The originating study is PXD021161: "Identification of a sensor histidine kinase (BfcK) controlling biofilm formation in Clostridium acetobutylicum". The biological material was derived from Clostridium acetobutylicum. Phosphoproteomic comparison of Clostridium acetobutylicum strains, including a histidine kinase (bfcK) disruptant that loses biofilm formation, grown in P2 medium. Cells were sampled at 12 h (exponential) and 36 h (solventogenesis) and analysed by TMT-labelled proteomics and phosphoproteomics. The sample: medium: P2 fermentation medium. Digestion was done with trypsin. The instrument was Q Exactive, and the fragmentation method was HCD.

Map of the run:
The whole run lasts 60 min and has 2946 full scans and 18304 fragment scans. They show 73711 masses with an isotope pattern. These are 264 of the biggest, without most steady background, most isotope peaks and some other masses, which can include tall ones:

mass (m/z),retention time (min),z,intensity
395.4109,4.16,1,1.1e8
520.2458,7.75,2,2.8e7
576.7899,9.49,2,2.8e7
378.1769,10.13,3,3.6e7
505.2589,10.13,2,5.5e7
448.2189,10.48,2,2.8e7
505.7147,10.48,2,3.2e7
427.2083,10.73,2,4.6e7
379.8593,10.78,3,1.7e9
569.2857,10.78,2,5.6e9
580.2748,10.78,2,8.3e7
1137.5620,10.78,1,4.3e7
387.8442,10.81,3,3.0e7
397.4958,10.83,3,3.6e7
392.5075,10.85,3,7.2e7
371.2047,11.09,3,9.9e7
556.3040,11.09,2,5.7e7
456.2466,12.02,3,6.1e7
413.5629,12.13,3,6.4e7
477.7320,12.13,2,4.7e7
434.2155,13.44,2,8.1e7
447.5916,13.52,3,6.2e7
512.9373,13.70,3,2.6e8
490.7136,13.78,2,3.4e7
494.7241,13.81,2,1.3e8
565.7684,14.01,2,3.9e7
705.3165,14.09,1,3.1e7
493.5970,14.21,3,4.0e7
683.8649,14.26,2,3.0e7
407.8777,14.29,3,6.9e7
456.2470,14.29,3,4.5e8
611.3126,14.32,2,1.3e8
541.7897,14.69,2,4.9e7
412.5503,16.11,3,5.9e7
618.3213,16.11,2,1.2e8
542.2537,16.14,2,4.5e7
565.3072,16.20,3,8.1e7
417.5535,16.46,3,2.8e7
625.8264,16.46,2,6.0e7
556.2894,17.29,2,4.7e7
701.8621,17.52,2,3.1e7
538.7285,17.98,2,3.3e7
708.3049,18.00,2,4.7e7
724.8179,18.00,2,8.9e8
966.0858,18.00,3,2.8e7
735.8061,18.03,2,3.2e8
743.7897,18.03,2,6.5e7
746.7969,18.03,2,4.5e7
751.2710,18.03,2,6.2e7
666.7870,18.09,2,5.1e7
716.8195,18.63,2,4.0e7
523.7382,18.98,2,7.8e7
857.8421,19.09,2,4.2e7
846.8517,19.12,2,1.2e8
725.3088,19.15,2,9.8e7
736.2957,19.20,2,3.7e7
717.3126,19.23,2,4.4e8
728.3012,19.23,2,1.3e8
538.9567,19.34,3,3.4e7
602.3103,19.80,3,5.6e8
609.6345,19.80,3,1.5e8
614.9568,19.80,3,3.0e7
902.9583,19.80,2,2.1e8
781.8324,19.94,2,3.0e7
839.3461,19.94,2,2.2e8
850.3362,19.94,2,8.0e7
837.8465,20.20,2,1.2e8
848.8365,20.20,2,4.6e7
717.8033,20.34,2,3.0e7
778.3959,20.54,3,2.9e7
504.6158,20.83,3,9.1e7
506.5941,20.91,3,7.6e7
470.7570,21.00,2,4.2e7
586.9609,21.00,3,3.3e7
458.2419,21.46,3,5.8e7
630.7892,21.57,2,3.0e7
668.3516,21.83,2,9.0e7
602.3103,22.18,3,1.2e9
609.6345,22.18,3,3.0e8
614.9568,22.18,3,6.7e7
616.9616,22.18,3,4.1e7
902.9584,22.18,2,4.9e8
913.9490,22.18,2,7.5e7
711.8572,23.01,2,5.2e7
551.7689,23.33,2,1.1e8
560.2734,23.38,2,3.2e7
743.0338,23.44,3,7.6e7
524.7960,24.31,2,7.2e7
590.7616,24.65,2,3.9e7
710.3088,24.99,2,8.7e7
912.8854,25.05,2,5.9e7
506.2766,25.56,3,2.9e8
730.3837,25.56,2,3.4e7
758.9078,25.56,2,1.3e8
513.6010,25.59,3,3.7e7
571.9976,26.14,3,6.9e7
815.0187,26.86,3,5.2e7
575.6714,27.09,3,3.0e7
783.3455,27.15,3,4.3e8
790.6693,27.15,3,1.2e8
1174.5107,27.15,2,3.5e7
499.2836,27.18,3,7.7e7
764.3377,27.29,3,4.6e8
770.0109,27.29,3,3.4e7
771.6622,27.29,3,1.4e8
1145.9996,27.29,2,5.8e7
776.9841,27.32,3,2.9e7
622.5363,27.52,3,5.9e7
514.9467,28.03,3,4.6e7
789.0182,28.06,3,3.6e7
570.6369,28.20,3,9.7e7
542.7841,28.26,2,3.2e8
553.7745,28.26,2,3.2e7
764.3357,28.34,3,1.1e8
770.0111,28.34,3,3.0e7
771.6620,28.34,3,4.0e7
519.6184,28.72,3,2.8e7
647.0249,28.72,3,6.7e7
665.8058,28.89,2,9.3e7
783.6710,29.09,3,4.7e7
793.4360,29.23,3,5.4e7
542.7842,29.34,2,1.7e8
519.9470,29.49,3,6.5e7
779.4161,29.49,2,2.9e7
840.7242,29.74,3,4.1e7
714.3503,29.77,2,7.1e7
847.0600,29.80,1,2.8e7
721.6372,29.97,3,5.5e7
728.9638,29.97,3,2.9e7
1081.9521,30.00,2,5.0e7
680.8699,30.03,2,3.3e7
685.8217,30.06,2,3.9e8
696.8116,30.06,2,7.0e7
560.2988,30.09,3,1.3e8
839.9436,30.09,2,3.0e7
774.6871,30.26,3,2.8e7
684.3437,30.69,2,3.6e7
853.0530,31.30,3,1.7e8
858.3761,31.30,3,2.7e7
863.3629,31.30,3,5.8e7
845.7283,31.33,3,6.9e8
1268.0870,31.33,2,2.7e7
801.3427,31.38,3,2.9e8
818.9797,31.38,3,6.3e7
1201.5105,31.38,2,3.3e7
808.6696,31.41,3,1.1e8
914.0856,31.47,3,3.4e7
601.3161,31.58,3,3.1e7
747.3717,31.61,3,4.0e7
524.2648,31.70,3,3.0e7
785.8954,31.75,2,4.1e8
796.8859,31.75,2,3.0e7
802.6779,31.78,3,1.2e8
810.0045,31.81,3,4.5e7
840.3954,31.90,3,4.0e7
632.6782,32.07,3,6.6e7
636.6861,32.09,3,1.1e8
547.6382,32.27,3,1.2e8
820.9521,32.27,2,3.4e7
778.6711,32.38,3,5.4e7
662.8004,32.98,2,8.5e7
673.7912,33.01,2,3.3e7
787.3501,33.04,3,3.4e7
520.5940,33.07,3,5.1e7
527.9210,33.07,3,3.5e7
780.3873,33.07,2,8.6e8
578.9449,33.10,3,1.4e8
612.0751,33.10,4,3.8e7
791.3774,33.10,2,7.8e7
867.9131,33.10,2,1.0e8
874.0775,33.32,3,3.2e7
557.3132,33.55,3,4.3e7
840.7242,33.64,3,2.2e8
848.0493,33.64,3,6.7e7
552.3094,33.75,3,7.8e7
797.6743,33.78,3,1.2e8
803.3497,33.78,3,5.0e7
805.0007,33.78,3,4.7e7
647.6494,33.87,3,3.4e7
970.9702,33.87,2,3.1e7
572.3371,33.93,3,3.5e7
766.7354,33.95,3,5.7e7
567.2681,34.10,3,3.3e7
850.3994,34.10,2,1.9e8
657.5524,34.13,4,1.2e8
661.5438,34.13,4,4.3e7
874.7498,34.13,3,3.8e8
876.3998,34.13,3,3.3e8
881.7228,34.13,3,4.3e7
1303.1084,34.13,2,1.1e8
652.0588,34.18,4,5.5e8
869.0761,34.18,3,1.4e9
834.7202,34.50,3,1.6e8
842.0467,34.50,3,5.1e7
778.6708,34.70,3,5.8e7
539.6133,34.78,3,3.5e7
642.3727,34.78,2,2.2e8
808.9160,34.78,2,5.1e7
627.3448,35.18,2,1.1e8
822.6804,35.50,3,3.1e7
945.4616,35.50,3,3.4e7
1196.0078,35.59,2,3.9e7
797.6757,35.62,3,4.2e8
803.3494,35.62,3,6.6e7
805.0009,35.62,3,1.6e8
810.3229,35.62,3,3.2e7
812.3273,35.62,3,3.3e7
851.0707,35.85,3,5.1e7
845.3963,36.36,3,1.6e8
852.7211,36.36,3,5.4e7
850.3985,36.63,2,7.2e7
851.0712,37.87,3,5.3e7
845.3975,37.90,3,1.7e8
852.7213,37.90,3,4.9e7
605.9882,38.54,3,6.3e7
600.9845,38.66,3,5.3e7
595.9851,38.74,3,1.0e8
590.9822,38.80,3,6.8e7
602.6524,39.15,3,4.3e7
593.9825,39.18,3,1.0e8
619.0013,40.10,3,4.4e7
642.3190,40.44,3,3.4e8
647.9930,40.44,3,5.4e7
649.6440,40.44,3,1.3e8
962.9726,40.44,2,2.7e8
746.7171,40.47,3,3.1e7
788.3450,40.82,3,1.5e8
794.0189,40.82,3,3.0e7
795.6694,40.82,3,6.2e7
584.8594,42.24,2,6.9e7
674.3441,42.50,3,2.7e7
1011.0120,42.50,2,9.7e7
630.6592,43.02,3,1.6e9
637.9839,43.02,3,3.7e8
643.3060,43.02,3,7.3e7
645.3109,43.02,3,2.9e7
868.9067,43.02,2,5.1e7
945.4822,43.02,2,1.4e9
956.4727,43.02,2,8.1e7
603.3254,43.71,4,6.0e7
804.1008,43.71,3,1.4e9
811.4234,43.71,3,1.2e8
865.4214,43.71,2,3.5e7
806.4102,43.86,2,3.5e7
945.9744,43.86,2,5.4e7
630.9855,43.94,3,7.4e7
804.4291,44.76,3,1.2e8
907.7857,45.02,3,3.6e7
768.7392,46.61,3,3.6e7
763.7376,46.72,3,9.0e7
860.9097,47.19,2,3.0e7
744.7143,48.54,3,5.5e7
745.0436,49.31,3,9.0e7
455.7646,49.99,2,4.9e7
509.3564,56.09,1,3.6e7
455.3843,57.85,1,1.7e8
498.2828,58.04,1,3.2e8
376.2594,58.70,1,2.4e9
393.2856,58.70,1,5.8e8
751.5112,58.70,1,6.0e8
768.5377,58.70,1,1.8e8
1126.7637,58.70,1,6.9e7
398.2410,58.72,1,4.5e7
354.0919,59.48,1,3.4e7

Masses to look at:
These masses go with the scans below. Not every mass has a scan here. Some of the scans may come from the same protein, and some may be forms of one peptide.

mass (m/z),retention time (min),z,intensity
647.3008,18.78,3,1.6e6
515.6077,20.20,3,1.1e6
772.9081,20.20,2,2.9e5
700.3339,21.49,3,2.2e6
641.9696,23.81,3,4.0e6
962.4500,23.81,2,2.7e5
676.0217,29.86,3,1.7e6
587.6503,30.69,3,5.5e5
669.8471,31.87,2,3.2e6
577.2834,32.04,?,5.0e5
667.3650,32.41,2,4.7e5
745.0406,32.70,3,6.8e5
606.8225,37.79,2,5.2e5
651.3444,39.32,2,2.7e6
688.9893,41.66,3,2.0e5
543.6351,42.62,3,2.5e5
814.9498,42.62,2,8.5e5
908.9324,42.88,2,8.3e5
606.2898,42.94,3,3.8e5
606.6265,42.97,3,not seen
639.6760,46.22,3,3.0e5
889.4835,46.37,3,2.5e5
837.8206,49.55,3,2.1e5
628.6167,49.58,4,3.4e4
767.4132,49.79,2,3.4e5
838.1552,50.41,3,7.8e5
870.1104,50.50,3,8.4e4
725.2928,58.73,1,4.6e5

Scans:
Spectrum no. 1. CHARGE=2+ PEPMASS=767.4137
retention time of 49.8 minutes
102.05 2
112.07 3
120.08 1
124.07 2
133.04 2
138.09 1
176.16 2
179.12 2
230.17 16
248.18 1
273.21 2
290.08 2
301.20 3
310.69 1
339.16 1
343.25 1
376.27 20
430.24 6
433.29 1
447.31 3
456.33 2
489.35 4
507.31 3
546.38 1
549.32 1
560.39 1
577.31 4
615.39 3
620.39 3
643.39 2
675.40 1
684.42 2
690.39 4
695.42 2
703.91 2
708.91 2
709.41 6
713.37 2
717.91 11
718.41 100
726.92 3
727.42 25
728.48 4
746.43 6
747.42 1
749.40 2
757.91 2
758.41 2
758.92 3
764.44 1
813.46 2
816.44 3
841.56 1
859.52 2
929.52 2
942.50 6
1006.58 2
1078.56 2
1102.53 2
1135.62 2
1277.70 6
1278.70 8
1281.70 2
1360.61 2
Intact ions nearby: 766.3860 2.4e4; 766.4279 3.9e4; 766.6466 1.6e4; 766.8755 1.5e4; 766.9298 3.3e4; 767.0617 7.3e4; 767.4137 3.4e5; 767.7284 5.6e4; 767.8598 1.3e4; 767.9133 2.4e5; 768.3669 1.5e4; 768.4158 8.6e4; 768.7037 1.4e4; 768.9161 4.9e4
Labelled peaks: E immonium = 102.05, F immonium = 120.08, intact tag = 230.17, a1+ = 273.21, b1+ = 301.20, y1+ = 376.27, b2+ = 430.24, y2+ = 507.31, a3+ = 549.32, b3+ = 577.31, y3+ = 620.39, b4+ = 690.39, precursor-H3PO4++ = 718.41, y5-H3PO4+ = 746.43, b6-H3PO4+ = 816.44, y6-H3PO4+ = 859.52, b7-H3PO4+ = 929.52, y7-H3PO4+ = 1006.58, y8-H3PO4+ = 1135.62
Best hit: (tmt)-AEFLGS(ph)LMK(tmt), probability 99%
Protein: UDP-N-acetylmuramate--L-alanine ligase (murC, Q97E89)

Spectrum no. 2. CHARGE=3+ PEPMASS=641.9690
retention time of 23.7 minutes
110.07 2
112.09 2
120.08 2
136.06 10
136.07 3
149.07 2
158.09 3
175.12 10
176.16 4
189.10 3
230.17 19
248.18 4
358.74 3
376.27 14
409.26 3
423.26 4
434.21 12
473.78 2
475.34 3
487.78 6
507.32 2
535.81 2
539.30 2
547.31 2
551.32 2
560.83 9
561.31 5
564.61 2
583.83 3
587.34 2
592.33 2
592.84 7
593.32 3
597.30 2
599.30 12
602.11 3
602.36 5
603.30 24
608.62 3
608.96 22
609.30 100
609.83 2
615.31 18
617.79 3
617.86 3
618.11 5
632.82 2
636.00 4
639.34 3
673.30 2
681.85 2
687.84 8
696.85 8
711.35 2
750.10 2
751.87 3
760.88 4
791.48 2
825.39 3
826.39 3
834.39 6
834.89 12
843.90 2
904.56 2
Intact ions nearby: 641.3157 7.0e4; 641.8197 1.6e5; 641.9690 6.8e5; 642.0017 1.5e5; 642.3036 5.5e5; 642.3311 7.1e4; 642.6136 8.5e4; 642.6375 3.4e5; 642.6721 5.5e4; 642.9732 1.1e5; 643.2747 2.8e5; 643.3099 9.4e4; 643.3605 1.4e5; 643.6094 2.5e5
Labelled peaks: R-NH3 immonium = 112.09, F immonium = 120.08, y1-NH3+ = 158.09, y1+ = 175.12, intact tag = 230.17, b2++ = 358.74, b3++ = 423.26, y3+ = 434.21, b4++ = 487.78, b5++ = 561.31, precursor-H3PO4+++ = 609.30, b7-H3PO4++ = 639.34, b8-H3PO4++ = 696.85, b9-H3PO4++ = 760.88
Best hit: (tmt)-K(tmt)EEEFSS(ph)DQMR, probability 55% / (tmt)-K(tmt)EEEFS(ph)SDQMR, probability 40%
Protein: Protein translocase subunit SecA (secA, Q97F94)

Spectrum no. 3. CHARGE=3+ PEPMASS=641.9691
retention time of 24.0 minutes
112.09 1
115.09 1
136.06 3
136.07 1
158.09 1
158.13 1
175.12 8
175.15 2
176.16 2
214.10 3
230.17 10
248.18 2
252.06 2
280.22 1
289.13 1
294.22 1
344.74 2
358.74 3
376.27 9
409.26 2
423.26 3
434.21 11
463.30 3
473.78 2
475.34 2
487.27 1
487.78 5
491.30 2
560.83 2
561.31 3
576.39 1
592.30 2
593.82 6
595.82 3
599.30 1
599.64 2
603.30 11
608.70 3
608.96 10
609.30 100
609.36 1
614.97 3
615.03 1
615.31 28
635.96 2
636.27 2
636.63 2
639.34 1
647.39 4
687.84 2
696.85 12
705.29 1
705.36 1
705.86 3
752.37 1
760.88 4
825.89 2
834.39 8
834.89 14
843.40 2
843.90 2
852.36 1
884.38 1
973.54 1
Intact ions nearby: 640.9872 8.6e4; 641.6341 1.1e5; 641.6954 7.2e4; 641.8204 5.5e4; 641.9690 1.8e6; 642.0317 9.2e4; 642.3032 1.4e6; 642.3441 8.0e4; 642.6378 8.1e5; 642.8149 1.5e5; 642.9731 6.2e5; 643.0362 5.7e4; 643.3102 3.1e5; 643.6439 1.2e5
Labelled peaks: R-NH3 immonium = 112.09, y1-NH3+ = 158.09, y1+ = 175.12, intact tag = 230.17, y2-NH3+ = 289.13, b1++ = 294.22, b2++ = 358.74, b3++ = 423.26, y3+ = 434.21, b4++ = 487.78, b5++ = 561.31, b6-H3PO4++ = 595.82, precursor-H3PO4+++ = 609.30, precursor-H2O+++ = 635.96, y5+ = 636.27, b7-H3PO4++ = 639.34, b8-H3PO4++ = 696.85, y6-H3PO4+ = 705.29, b9-H3PO4++ = 760.88, y7-H3PO4+ = 852.36
Best hit: (tmt)-K(tmt)EEEFS(ph)SDQMR, probability 98%
Protein: Protein translocase subunit SecA (secA, Q97F94)

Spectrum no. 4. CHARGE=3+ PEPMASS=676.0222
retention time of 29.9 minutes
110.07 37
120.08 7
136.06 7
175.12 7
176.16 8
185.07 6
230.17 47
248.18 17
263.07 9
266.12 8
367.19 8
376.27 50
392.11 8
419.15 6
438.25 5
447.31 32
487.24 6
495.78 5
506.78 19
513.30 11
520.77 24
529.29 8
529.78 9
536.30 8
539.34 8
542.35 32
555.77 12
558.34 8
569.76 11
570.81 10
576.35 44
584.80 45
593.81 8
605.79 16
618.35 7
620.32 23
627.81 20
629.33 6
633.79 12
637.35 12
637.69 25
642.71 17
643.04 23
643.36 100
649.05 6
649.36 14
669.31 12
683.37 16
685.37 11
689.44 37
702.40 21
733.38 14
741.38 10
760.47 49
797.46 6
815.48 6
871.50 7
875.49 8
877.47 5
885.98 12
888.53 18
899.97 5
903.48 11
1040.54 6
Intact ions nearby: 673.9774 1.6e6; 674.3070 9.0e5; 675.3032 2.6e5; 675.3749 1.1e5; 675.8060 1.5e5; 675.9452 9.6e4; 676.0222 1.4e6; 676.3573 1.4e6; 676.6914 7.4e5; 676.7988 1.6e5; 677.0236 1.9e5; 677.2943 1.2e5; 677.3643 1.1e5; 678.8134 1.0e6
Labelled peaks: H immonium = 110.07, intact tag = 230.17, int HQ = 266.12, b4-H3PO4++ = 367.19, y1+ = 376.27, y2+ = 447.31, y7++ = 513.30, b7-H3PO4++ = 520.77, y3-H2O+ = 558.34, b7++ = 569.76, y3+ = 576.35, b8-H3PO4++ = 584.80, b3-H3PO4+ = 618.35, b9-H3PO4++ = 620.32, b8++ = 633.79, precursor-H3PO4+++ = 643.36, b9++ = 669.31, y4+ = 689.44, b4-H3PO4+ = 733.38, b11-H3PO4++ = 741.38, y5+ = 760.47, y6-NH3+ = 871.50, y6+ = 888.53, b6-H3PO4+ = 903.48, b7-H3PO4+ = 1040.54
Best hit: (tmt)-RYS(ph)DGLHQAIEAK(tmt), probability 99%
Protein: Protein translocase subunit SecA (secA, Q97F94)

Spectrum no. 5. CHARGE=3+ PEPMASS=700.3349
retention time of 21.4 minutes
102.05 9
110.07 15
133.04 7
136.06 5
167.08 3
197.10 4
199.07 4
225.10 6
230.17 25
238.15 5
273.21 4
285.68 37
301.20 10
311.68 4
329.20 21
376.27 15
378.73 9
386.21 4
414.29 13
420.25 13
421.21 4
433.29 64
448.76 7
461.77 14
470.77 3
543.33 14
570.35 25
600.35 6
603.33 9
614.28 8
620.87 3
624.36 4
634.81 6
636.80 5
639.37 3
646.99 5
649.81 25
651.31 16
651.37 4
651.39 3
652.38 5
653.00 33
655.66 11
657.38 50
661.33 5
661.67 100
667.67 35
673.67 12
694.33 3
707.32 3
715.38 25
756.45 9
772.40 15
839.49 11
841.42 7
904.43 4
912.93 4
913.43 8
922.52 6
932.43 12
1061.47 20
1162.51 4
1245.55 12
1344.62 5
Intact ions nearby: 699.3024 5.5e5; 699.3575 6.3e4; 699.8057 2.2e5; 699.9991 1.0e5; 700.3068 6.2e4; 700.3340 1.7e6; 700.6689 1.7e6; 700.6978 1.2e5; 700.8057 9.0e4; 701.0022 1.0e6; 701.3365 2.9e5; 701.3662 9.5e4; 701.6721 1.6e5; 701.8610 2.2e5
Labelled peaks: E immonium = 102.05, H immonium = 110.07, C(cam) immonium = 133.04, int SH-CO = 197.10, int SH = 225.10, intact tag = 230.17, a1+ = 273.21, y3++ = 285.68, b1+ = 301.20, y4++ = 329.20, y1+ = 376.27, y5++ = 378.73, b2+ = 414.29, y6-H3PO4++ = 420.25, y2+ = 433.29, y7-H3PO4++ = 470.77, b3+ = 543.33, y3+ = 570.35, b4+ = 600.35, y4-H2O+ = 639.37, y4+ = 657.38, precursor-H3PO4+++ = 667.67, precursor-H2O+++ = 694.33, b5+ = 715.38, y5+ = 756.45, b6+ = 772.40, y6-H3PO4+ = 839.49, a7+ = 904.43, b7+ = 932.43, b8+ = 1061.47, b9+ = 1162.51, b10-H3PO4+ = 1245.55, b11-H3PO4+ = 1344.62
Best hit: (tmt)-AIEGDGC(cam)ETT(ph)VSHGK(tmt), probability 98%
Protein: DAHP synthase related protein (CA_C0892, Q97KM5)

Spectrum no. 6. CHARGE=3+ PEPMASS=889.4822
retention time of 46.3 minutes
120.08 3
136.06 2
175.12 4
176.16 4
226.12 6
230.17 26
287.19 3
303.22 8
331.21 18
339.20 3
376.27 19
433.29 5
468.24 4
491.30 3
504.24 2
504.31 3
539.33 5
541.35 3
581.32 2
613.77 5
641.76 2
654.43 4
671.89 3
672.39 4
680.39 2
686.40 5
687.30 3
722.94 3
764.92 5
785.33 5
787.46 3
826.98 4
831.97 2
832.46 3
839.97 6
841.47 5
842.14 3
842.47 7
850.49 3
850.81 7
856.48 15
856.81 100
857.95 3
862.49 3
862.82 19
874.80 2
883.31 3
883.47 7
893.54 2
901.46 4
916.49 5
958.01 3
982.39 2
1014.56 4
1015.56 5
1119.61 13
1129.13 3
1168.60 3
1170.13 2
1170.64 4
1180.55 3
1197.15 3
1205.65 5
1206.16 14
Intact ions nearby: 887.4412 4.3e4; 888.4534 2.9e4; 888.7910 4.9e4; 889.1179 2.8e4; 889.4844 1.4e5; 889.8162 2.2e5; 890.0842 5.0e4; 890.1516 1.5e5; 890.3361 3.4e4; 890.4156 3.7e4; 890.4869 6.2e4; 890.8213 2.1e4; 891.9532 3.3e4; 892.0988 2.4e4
Labelled peaks: F immonium = 120.08, intact tag = 230.17, a1+ = 303.22, b1+ = 331.21, y1+ = 376.27, y2+ = 539.33, b3+ = 541.35, b4+ = 654.43, y7-H3PO4++ = 671.89, y7-H3PO4++ M+1 = 672.39, y3+ = 686.40, y9-H3PO4++ = 764.92, b12-H3PO4++ = 826.98, precursor-H3PO4+++ = 856.81, y11-H3PO4++ = 857.95, precursor-H2O+++ = 883.47, y12-H3PO4++ = 901.46, y5+ = 916.49, y13-H3PO4++ = 958.01, y14-H3PO4++ = 1014.56, b15-H3PO4++ = 1015.56, y16-H3PO4++ = 1119.61, y16++ = 1168.60
Best hit: (tmt)-TPLIISGEGEK(tmt)S(ph)TEFYK(tmt), probability 98%
Protein: Protein translocase subunit SecA (secA, Q97F94)

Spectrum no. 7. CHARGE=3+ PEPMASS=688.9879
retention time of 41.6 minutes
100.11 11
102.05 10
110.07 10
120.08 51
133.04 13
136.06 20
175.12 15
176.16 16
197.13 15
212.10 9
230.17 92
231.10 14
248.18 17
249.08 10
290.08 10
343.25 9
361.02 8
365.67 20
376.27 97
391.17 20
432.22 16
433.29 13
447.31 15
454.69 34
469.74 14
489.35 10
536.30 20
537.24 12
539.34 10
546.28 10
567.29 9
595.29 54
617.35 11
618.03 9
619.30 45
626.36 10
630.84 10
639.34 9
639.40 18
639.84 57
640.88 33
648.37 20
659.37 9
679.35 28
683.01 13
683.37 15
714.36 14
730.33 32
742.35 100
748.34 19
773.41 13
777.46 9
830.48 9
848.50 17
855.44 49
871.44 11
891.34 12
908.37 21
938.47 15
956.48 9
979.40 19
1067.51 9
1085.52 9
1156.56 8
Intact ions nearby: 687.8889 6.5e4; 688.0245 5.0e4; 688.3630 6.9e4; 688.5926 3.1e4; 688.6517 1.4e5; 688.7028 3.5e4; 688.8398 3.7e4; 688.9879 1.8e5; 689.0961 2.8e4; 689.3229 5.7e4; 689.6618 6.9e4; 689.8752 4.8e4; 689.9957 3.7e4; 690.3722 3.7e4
Labelled peaks: E immonium = 102.05, F immonium = 120.08, C(cam) immonium = 133.04, intact tag = 230.17, int TE = 231.10, int C(cam)E = 290.08, y3-H2O++ = 365.67, y1+ = 376.27, b2+ = 432.22, y4++ = 454.69, a3+ = 567.29, b3+ = 595.29, y2+ = 619.30, a4+ = 714.36, y3-H2O+ = 730.33, b4+ = 742.35, y3+ = 748.34, b5+ = 855.44, y4-NH3+ = 891.34, y4+ = 908.37, b6-H2O+ = 938.47, b6+ = 956.48, y5+ = 979.40, b7-H2O+ = 1067.51, b7+ = 1085.52, b8+ = 1156.56
Best hit: (tmt)-SDYFITEAC(cam)EY(ph)K(tmt) at M+1, probability 99%
Protein: UDP-N-acetylmuramate--L-alanine ligase (murC, Q97E89)

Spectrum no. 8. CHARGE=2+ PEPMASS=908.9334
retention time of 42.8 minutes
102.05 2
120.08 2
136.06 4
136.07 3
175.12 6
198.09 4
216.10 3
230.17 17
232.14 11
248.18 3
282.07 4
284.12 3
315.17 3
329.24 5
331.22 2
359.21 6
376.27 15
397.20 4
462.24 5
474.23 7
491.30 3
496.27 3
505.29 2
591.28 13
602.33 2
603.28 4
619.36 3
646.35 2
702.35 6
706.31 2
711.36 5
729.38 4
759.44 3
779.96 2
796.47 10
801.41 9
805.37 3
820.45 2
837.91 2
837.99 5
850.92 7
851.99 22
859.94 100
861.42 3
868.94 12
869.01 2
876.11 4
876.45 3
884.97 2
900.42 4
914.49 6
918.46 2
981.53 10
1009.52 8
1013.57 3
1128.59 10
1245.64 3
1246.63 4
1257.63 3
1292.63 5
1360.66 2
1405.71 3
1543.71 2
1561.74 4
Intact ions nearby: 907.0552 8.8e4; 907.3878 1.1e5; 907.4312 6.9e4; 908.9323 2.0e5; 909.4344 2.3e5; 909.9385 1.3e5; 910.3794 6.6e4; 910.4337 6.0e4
Labelled peaks: E immonium = 102.05, F immonium = 120.08, y1+ = 175.12, intact tag = 230.17, y2+ = 232.14, y3-H3PO4+ = 315.17, a1+ = 331.22, b1+ = 359.21, y4-H3PO4+ = 462.24, b2+ = 474.23, y5-H3PO4+ = 591.28, b3+ = 603.28, b4+ = 702.35, y6-H3PO4+ = 706.31, b5+ = 801.41, y7-H3PO4+ = 805.37, precursor-H3PO4++ = 859.94, precursor-NH3++ = 900.42, b6+ = 914.49, y8-H3PO4+ = 918.46, b7+ = 1013.57, b8+ = 1128.59, y11-H3PO4+ = 1245.64, y11-H3PO4+ M+1 = 1246.63, b9+ = 1257.63, y12-H3PO4+ = 1360.66
Best hit: (tmt)-EDEVVIVDEFT(ph)GR, probability 99%
Protein: Protein translocase subunit SecA (secA, Q97F94)

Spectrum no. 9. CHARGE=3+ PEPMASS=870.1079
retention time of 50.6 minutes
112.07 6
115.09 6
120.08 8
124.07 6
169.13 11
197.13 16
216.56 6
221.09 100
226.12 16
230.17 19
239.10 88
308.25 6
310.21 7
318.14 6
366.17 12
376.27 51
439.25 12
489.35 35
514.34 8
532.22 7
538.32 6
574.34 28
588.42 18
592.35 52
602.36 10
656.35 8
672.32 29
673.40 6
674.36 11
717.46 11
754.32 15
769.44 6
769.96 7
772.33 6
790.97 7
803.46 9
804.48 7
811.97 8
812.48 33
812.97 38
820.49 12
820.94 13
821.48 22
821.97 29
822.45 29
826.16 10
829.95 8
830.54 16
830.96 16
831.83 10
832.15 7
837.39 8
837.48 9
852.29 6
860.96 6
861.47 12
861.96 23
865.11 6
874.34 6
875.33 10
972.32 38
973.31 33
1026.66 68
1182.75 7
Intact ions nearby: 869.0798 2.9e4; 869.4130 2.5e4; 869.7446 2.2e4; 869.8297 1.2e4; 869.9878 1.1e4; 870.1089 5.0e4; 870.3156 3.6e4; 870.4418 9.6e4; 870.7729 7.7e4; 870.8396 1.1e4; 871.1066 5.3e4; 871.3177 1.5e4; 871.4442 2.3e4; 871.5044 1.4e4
Labelled peaks: intact tag = 230.17, int PVL = 310.21, y1+ = 376.27, int PVLE = 439.25, y2+ = 489.35, int PVLEV = 538.32, y3+ = 588.42, y4+ = 717.46, y5+ = 830.54, b6-H3PO4+ = 874.34, b6+ = 972.32, y7+ = 1026.66, y9+ = 1182.75
Best hit: (tmt)-C(cam)S(ph)DNGEPQGTAGVPVLEVIK(tmt), probability 90%
Protein: Uncharacterized protein, YigZ family (CA_C2296, Q97GS0)

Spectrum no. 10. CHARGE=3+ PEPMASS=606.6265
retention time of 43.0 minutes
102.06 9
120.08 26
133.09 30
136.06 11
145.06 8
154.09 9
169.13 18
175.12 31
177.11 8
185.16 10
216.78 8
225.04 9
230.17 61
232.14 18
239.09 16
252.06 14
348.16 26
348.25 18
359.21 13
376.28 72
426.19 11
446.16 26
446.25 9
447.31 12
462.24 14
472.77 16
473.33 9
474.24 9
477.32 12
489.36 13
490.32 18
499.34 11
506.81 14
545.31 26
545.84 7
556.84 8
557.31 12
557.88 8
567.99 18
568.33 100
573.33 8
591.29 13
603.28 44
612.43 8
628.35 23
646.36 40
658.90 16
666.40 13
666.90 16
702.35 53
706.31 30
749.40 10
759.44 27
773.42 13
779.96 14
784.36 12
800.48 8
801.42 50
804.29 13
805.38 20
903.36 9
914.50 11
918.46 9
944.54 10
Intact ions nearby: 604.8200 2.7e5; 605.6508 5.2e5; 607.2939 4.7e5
Labelled peaks: E immonium = 102.06, F immonium = 120.08, y1+ = 175.12, intact tag = 230.17, y2+ = 232.14, b1+ = 359.21, a2+ = 446.25, y4-H3PO4+ = 462.24, b2+ = 474.24, y5-H3PO4+ = 591.29, b3+ = 603.28, b4+ = 702.35, y6-H3PO4+ = 706.31, a5+ = 773.42, b5+ = 801.42, y6+ = 804.29, y7-H3PO4+ = 805.38, y7+ = 903.36, b6+ = 914.50, y8-H3PO4+ = 918.46
Best hit: (tmt)-EDEVVIVDEFT(ph)GR at M+1, probability 99%
Protein: Protein translocase subunit SecA (secA, Q97F94)

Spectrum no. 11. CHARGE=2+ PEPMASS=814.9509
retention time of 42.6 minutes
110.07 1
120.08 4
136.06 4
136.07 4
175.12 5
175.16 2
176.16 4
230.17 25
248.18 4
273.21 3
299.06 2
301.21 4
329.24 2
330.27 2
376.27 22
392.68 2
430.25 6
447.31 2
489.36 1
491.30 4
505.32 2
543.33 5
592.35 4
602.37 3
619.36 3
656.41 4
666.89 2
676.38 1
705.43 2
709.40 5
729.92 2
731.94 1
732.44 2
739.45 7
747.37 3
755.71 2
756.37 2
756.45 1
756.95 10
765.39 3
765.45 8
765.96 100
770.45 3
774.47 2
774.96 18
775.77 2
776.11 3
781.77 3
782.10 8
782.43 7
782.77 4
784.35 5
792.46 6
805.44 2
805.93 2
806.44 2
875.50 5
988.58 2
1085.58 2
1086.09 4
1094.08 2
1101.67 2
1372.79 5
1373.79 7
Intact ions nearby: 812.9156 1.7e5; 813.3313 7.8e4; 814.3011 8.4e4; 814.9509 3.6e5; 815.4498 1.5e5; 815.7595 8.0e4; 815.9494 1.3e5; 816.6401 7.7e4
Labelled peaks: intact tag = 230.17, a1+ = 273.21, b1+ = 301.21, y1+ = 376.27, b2+ = 430.25, y2+ = 505.32, b3+ = 543.33, y3+ = 592.35, b4+ = 656.41, y4+ = 705.43, b5-H3PO4+ = 739.45, precursor-H3PO4++ = 765.96, y5+ = 792.46, y6-H3PO4+ = 875.50, y7-H3PO4+ = 988.58, y8-H3PO4+ = 1101.67
Best hit: (tmt)-AELIT(ph)SISEK(tmt), probability 98%
Protein: DNA binding protein HU (hbs, Q97EA3)

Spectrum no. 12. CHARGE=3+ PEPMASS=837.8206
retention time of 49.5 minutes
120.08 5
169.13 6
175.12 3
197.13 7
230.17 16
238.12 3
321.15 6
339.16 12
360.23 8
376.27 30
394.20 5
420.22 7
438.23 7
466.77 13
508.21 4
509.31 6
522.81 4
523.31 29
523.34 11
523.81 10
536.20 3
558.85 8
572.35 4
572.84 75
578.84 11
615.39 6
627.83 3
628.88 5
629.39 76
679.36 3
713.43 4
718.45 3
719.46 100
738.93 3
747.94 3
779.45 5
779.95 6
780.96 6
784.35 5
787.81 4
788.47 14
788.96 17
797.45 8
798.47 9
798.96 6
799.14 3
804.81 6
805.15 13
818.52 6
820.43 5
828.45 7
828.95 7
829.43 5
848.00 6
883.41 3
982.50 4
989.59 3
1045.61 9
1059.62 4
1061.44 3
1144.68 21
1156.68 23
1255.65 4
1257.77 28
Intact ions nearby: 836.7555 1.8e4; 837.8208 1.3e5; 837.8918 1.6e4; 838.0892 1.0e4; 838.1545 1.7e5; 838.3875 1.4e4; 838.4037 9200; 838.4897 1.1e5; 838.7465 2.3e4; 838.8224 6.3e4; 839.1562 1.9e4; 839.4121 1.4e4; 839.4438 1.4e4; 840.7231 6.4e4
Labelled peaks: F immonium = 120.08, int VP-CO = 169.13, int VP = 197.13, intact tag = 230.17, y4++ = 360.23, y1+ = 376.27, b4++ = 466.77, y2+ = 523.34, int PAS(ph)TV = 536.20, b6++ = 572.84, y9-H3PO4++ = 578.84, y9++ = 627.83, b7++ = 629.39, b9++ = 713.43, y4+ = 719.46, b10-H3PO4++ = 747.94, b11-H3PO4++ = 798.47, precursor-H3PO4+++ = 805.15, y5+ = 818.52, b12-H3PO4++ = 848.00, b5+ = 1045.61, y8-H3PO4+ = 1059.62, b6+ = 1144.68, y9-H3PO4+ = 1156.68, b7+ = 1257.77
Best hit: (tmt)-SK(tmt)EEIVIPAS(ph)TVPVFK(tmt), probability 90% / (tmt)-SK(tmt)EEIVIPAST(ph)VPVFK(tmt), probability 10%
Protein: DNA binding protein HU (hbs, Q97EA3)

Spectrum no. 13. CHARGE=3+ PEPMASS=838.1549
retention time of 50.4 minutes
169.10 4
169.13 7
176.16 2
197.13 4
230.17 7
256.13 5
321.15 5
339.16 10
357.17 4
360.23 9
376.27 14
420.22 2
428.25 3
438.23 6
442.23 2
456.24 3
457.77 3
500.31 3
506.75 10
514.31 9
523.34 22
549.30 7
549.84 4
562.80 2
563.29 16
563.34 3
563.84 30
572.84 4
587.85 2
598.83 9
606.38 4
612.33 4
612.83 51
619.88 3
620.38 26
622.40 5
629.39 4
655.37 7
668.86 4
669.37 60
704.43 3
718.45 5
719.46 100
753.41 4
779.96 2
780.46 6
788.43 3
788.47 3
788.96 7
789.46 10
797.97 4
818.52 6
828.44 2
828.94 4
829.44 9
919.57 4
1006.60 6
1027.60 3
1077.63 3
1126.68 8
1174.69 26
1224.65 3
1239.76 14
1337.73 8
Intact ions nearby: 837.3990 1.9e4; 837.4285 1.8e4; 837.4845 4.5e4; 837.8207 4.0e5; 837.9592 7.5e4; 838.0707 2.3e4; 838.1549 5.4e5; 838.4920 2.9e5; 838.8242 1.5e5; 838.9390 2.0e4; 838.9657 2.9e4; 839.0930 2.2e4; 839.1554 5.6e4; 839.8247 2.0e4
Labelled peaks: int PA = 169.10, int VP-CO = 169.13, int VP = 197.13, intact tag = 230.17, int PAS = 256.13, int PAST = 357.17, y4++ = 360.23, y1+ = 376.27, b3++ = 442.23, int PASTV = 456.24, b4-H3PO4++ = 457.77, b4++ = 506.75, b5-H3PO4++ = 514.31, y2+ = 523.34, b5++ = 563.29, b6-H3PO4++ = 563.84, y9++ = 587.85, b6++ = 612.83, b7-H3PO4++ = 620.38, y3+ = 622.40, b7++ = 669.37, b9-H3PO4++ = 704.43, y4+ = 719.46, b9++ = 753.41, y5+ = 818.52, y6+ = 919.57, y7+ = 1006.60, b5-H3PO4+ = 1027.60, y8+ = 1077.63, b6-H3PO4+ = 1126.68, y9+ = 1174.69, b6+ = 1224.65, b7-H3PO4+ = 1239.76, b7+ = 1337.73
Best hit: (tmt)-S(ph)K(tmt)EEIVIPASTVPVFK(tmt) at M+1, probability 99%
Protein: DNA binding protein HU (hbs, Q97EA3)

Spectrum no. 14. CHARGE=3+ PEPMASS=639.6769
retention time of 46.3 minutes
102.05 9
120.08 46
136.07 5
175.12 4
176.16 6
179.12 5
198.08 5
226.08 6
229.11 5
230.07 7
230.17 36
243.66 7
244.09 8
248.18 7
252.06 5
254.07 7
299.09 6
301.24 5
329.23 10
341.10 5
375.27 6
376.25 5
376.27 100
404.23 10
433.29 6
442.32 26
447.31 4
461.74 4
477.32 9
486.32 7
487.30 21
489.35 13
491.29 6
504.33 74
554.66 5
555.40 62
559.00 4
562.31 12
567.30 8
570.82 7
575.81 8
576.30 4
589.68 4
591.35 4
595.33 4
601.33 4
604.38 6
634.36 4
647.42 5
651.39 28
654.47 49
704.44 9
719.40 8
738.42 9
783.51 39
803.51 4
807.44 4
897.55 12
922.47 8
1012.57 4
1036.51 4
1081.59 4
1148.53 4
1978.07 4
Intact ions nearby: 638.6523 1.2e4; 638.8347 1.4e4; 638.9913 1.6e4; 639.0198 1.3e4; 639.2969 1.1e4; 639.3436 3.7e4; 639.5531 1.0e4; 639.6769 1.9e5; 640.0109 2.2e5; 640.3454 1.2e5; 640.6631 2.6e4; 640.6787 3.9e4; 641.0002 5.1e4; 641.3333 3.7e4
Labelled peaks: E immonium = 102.05, F immonium = 120.08, int EN-H2O = 226.08, int VE = 229.11, int ND = 230.07, intact tag = 230.17, int EN = 244.09, a1+ = 301.24, b1+ = 329.23, y1+ = 376.27, y5-H3PO4++ = 404.23, b2+ = 442.32, y6-H3PO4++ = 461.74, y2-H2O+ = 486.32, y2-NH3+ = 487.30, y2+ = 504.33, b3+ = 555.40, y3-NH3+ = 634.36, y3+ = 651.39, b4+ = 654.47, y4+ = 738.42, b5+ = 783.51, y5-H3PO4+ = 807.44, b6+ = 897.55, y6-H3PO4+ = 922.47, b7+ = 1012.57, y7-H3PO4+ = 1036.51, b8-H3PO4+ = 1081.59
Best hit: (tmt)-VLLVENDS(ph)SFQK(tmt), probability 98%
Protein: Uncharacterized membrane protein (CA_C0954, Q97KG5)

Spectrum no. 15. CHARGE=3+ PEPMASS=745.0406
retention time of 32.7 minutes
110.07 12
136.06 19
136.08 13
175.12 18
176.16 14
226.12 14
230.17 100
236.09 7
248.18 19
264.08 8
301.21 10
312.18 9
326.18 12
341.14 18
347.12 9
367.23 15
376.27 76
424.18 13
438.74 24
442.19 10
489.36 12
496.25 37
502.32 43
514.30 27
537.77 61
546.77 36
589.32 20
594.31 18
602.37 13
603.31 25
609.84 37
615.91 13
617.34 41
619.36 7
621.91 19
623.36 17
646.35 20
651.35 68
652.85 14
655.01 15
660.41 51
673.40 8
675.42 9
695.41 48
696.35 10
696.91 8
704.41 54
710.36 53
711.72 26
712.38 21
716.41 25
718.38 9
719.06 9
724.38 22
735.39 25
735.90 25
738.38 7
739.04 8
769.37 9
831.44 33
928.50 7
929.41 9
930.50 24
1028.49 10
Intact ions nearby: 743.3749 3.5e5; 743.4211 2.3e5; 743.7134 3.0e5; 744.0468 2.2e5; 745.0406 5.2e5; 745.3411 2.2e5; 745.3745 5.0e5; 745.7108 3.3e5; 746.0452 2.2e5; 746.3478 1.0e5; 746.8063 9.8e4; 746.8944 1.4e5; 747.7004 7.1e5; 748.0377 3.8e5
Labelled peaks: H immonium = 110.07, int PQ = 226.12, intact tag = 230.17, b3++ = 326.18, int PQD = 341.14, b1+ = 367.23, y1+ = 376.27, b5++ = 438.74, int PQDT = 442.19, b6++ = 496.25, y3-H3PO4+ = 502.32, b2+ = 514.30, b7-H2O++ = 537.77, b7++ = 546.77, b8-H2O++ = 594.31, b8++ = 603.31, y4-H3PO4+ = 617.34, a3+ = 623.36, b3+ = 651.35, b9++ = 652.85, b10++ = 710.36, precursor-H3PO4+++ = 712.38, y5-H3PO4+ = 716.41, precursor-H2O+++ = 739.04, y6-H3PO4+ = 831.44, y6+ = 929.41, y7-H3PO4+ = 930.50, y7+ = 1028.49
Best hit: (tmt)-HFHPQDTIVDVDGS(ph)K(tmt), probability 99%
Protein: DAHP synthase related protein (CA_C0892, Q97KM5)

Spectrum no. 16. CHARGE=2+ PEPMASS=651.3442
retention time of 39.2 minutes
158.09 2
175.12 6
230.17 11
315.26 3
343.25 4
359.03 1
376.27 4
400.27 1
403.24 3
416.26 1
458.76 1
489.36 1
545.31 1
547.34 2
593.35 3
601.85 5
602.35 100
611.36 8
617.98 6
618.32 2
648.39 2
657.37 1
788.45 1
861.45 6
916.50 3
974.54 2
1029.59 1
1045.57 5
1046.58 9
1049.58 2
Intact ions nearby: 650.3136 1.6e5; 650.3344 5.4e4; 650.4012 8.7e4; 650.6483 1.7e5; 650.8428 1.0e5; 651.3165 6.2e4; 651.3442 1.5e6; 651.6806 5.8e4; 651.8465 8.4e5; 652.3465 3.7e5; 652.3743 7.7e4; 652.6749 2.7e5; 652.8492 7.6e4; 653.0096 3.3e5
Labelled peaks: y1-NH3+ = 158.09, y1+ = 175.12, intact tag = 230.17, a1+ = 315.26, b1+ = 343.25, b2+ = 400.27, y3+ = 416.26, b3+ = 547.34, precursor-H3PO4++ = 602.35, b4+ = 648.39, y6-H3PO4+ = 657.37, b6-H3PO4+ = 788.45, y8-H3PO4+ = 861.45, b7-H3PO4+ = 916.50, b8-H3PO4+ = 1029.59
Best hit: (tmt)-IGFTAS(ph)QIR, probability 95%
Protein: Redox-sensing transcriptional repressor Rex (rex, Q97FM3)

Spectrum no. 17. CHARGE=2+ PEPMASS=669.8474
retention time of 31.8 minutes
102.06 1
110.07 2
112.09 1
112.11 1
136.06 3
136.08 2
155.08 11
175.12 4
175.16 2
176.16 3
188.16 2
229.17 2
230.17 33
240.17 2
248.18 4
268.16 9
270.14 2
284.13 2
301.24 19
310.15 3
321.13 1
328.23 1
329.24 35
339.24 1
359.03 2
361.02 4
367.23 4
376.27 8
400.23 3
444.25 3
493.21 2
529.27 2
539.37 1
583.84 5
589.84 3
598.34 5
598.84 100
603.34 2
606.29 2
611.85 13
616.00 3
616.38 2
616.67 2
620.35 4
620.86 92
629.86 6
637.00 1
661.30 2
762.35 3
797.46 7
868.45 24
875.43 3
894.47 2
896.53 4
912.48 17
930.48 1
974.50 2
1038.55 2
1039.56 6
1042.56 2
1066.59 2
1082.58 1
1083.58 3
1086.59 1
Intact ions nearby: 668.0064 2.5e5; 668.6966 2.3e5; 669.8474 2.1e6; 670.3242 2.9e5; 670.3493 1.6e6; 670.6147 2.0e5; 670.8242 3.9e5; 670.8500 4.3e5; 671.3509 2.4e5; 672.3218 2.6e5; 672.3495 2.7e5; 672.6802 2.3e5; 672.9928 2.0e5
Labelled peaks: E immonium = 102.06, R-NH3 immonium = 112.09, y1+ = 175.12, intact tag = 230.17, a1+ = 301.24, b1+ = 329.24, y4-H3PO4+ = 444.25, b3+ = 539.37, precursor-H3PO4++ = 620.86, b5+ = 797.46, b6+ = 896.53, y8-H3PO4+ = 912.48, b8-H3PO4+ = 1066.59
Best hit: (tmt)-VPIEEVTS(ph)R, probability 55% / (tmt)-VPIEEVT(ph)SR, probability 45%
Protein: DNA polymerase I (polA, Q97K23)

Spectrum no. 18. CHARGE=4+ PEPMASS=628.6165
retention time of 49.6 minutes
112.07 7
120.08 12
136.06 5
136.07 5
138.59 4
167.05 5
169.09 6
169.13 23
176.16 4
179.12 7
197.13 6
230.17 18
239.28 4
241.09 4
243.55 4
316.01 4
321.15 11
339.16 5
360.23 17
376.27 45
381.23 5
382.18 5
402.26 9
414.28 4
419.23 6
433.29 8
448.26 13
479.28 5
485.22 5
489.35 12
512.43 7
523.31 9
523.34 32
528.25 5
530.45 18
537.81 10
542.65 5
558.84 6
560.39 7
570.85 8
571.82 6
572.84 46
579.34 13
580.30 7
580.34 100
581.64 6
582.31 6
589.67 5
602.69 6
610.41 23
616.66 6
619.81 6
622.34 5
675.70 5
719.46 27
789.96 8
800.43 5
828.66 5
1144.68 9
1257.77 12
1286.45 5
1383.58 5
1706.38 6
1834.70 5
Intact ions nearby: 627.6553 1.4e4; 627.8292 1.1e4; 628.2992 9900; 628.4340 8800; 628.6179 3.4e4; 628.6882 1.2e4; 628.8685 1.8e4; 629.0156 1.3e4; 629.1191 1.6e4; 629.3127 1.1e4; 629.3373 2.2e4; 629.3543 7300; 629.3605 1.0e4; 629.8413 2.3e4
Same neutral mass as scan 12, in a different charge state and at about the same time. The peaks in common include scan 12's b6+, b6++, b7+, y1+, y2+, y4+ and y4++.
Labelled peaks: F immonium = 120.08, intact tag = 230.17, y4++ = 360.23, y1+ = 376.27, b5++ = 523.31, y2+ = 523.34, b6++ = 572.84, y4+ = 719.46, b6+ = 1144.68, b7+ = 1257.77
Best hit: (tmt)-SK(tmt)EEIVIPAS(ph)TVPVFK(tmt), probability 55% / (tmt)-SK(tmt)EEIVIPAST(ph)VPVFK(tmt), probability 35%
Protein: DNA binding protein HU (hbs, Q97EA3)

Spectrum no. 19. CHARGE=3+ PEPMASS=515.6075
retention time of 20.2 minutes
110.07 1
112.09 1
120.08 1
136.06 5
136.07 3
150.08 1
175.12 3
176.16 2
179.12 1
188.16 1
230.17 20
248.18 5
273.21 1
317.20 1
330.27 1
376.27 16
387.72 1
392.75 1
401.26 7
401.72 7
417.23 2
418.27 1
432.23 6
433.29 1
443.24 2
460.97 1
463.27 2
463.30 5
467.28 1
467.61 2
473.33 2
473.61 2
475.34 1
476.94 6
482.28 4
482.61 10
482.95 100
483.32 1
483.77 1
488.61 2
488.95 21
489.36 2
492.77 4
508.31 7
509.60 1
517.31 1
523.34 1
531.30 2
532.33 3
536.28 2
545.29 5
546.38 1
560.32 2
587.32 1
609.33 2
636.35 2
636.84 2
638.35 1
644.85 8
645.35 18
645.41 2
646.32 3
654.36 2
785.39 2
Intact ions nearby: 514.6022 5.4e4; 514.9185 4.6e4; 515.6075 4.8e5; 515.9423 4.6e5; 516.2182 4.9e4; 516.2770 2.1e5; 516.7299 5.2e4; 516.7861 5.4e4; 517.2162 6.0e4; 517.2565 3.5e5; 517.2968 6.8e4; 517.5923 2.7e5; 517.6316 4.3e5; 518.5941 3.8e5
Labelled peaks: R-NH3 immonium = 112.09, intact tag = 230.17, b1+ = 317.20, y1+ = 376.27, y5-H3PO4++ = 401.26, b5++ = 401.72, b2+ = 432.23, y2+ = 463.30, precursor-H3PO4+++ = 482.95, b7-H3PO4++ = 492.77, y7-H3PO4++ = 508.31, precursor-H2O+++ = 509.60, b3+ = 531.30, y3-H3PO4+ = 532.33, b8-H3PO4++ = 536.28, y4-H3PO4+ = 645.41, b4+ = 646.32, b5-NH3+ = 785.39
Best hit: (tmt)-SDVDRIS(ph)SK(tmt), probability 98%
Protein: Redox-sensing transcriptional repressor Rex (rex, Q97FM3)

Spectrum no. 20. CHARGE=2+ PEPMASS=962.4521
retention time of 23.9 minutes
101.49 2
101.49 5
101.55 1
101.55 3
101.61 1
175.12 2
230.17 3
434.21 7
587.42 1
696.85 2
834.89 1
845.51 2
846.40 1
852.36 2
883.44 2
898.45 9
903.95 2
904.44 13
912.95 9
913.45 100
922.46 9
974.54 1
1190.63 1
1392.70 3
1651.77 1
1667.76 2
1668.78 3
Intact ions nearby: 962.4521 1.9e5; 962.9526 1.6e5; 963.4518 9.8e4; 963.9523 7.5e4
Labelled peaks: y1+ = 175.12, intact tag = 230.17, y3+ = 434.21, b1+ = 587.42, b8-H3PO4++ = 696.85, b3+ = 845.51, y7-H3PO4+ = 852.36, precursor-H3PO4++ = 913.45, b4+ = 974.54, b6-H3PO4+ = 1190.63, b8-H3PO4+ = 1392.70, b10-H3PO4+ = 1651.77
Best hit: (tmt)-K(tmt)EEEFS(ph)SDQMR, probability 70% / (tmt)-K(tmt)EEEFSS(ph)DQMR, probability 25%
Protein: Protein translocase subunit SecA (secA, Q97F94)

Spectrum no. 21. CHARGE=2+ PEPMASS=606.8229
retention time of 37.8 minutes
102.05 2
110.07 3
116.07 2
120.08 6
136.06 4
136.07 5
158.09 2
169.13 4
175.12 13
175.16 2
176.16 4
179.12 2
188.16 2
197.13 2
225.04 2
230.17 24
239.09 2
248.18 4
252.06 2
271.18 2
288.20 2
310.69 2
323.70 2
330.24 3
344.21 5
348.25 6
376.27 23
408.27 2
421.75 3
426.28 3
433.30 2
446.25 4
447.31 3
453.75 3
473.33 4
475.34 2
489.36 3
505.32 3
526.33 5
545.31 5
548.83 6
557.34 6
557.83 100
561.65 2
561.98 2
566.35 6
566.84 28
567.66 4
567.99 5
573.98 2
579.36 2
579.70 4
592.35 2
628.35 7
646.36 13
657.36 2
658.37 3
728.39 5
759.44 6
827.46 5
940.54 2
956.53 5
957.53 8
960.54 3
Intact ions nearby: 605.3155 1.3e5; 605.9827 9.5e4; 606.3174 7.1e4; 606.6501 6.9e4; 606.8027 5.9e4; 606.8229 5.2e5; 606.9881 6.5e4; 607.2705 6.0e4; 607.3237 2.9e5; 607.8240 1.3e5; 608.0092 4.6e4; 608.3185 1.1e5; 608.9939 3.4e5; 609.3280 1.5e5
Labelled peaks: y1-NH3+ = 158.09, y1+ = 175.12, intact tag = 230.17, y2-NH3+ = 271.18, y2+ = 288.20, b1+ = 344.21, b3-H3PO4+ = 526.33, precursor-H3PO4++ = 557.83, b4-H3PO4+ = 657.36, y6-H3PO4+ = 658.37, b5-H3PO4+ = 728.39, b6-H3PO4+ = 827.46, b7-H3PO4+ = 940.54
Best hit: (tmt)-NIS(ph)MAVIR, probability 98%
Protein: Redox-sensing transcriptional repressor Rex (rex, Q97FM3)

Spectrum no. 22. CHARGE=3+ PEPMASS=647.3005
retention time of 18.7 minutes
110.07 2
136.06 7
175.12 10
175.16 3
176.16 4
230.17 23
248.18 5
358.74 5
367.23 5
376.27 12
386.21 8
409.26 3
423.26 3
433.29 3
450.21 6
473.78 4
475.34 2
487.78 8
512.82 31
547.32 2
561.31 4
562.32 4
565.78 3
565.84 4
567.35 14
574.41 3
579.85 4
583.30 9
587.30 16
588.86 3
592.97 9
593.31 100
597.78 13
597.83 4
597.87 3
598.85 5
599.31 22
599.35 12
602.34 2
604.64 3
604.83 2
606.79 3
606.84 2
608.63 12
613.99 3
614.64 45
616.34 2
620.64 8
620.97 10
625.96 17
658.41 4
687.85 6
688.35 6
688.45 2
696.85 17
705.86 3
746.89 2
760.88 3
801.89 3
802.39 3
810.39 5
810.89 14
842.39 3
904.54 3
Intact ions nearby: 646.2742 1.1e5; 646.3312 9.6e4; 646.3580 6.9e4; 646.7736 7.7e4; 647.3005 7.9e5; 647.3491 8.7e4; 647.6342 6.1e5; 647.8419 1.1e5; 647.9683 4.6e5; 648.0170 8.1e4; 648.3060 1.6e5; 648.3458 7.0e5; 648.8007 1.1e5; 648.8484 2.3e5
Relative to scan 3, the neutral mass is about 15.99 Da heavier. The peaks in common include that scan's b2++, b3++, b4++, b5++ and y1+. Moved by the same mass: that scan's y3+ to 450.21.
Labelled peaks: y1+ = 175.12, intact tag = 230.17, b2++ = 358.74, y3-CH4SO+ = 386.21, b3++ = 423.26, y3+ = 450.21, b4++ = 487.78, b5++ = 561.31, b6++ = 604.83, precursor-H3PO4+++ = 614.64, precursor-CH4SO+++ = 625.96, b8-H3PO4++ = 696.85, b9-H3PO4++ = 760.88
Best hit: (tmt)-K(tmt)EEEFSS(ph)DQM(ox)R, probability 85% / (tmt)-K(tmt)EEEFS(ph)SDQM(ox)R, probability 15%
Protein: Protein translocase subunit SecA (secA, Q97F94)

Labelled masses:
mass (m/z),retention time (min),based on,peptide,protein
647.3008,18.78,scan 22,(tmt)-K(tmt)EEEFSS(ph)DQM(ox)R (site uncertain),secA
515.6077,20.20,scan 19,(tmt)-SDVDRIS(ph)SK(tmt),rex
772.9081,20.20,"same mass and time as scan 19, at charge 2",(tmt)-SDVDRIS(ph)SK(tmt),rex
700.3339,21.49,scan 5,(tmt)-AIEGDGC(cam)ETT(ph)VSHGK(tmt),DAHP synthase related protein (Q97KM5)
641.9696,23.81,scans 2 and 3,(tmt)-K(tmt)EEEFS(ph)SDQMR,secA
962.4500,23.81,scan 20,(tmt)-K(tmt)EEEFS(ph)SDQMR (site uncertain),secA
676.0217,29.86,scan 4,(tmt)-RYS(ph)DGLHQAIEAK(tmt),secA
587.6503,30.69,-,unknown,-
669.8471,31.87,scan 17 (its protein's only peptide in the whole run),(tmt)-VPIEEVTS(ph)R (site uncertain),polA (rests on one peptide)
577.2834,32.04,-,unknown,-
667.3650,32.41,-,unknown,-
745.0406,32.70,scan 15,(tmt)-HFHPQDTIVDVDGS(ph)K(tmt),DAHP synthase related protein (Q97KM5)
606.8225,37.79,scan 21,(tmt)-NIS(ph)MAVIR,rex
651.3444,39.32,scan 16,(tmt)-IGFTAS(ph)QIR,rex
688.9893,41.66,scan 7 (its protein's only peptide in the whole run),(tmt)-SDYFITEAC(cam)EY(ph)K(tmt) at M+1,murC (rests on one peptide)
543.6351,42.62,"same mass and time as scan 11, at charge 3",(tmt)-AELIT(ph)SISEK(tmt),hbs
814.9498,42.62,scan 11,(tmt)-AELIT(ph)SISEK(tmt),hbs
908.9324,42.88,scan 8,(tmt)-EDEVVIVDEFT(ph)GR,secA
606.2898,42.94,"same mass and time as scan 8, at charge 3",(tmt)-EDEVVIVDEFT(ph)GR,secA
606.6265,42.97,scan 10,(tmt)-EDEVVIVDEFT(ph)GR at M+1,secA
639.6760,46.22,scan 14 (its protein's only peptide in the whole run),(tmt)-VLLVENDS(ph)SFQK(tmt),Uncharacterized membrane protein (Q97KG5) (rests on one peptide)
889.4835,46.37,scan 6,(tmt)-TPLIISGEGEK(tmt)S(ph)TEFYK(tmt),secA
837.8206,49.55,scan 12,(tmt)-SK(tmt)EEIVIPAS(ph)TVPVFK(tmt) (site uncertain),hbs
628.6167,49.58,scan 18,(tmt)-SK(tmt)EEIVIPAS(ph)TVPVFK(tmt) (site uncertain),hbs
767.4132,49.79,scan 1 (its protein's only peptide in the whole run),(tmt)-AEFLGS(ph)LMK(tmt),murC (rests on one peptide)
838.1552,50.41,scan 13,(tmt)-S(ph)K(tmt)EEIVIPASTVPVFK(tmt) at M+1,hbs
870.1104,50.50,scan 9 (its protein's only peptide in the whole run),(tmt)-C(cam)S(ph)DNGEPQGTAGVPVLEVIK(tmt),"Uncharacterized protein, YigZ family (Q97GS0) (rests on one peptide)"
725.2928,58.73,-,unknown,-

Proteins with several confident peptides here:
- Scans 1 and 7: 2 peptides of UDP-N-acetylmuramate--L-alanine ligase (murC, Q97E89). These scans cover residues 100-108 and 160-171 of its 458 residues.
- Scans 2, 3, 4, 6, 8, 10, 20 and 22: 4 peptides of Protein translocase subunit SecA (secA, Q97F94). These scans cover residues 219-235, 310-322, 328-340 and 699-709 of its 839 residues.
- Scans 5 and 15: 2 peptides of DAHP synthase related protein (CA_C0892, Q97KM5). These scans cover residues 20-34 and 75-89 of its 337 residues.
- Scans 11, 12, 13 and 18: 2 peptides of DNA binding protein HU (hbs, Q97EA3). These scans cover residues 4-13 and 65-80 of its 91 residues.
- Scans 16, 19 and 21: 3 peptides of Redox-sensing transcriptional repressor Rex (rex, Q97FM3). These scans cover residues 6-13, 28-36 and 42-50 of its 214 residues.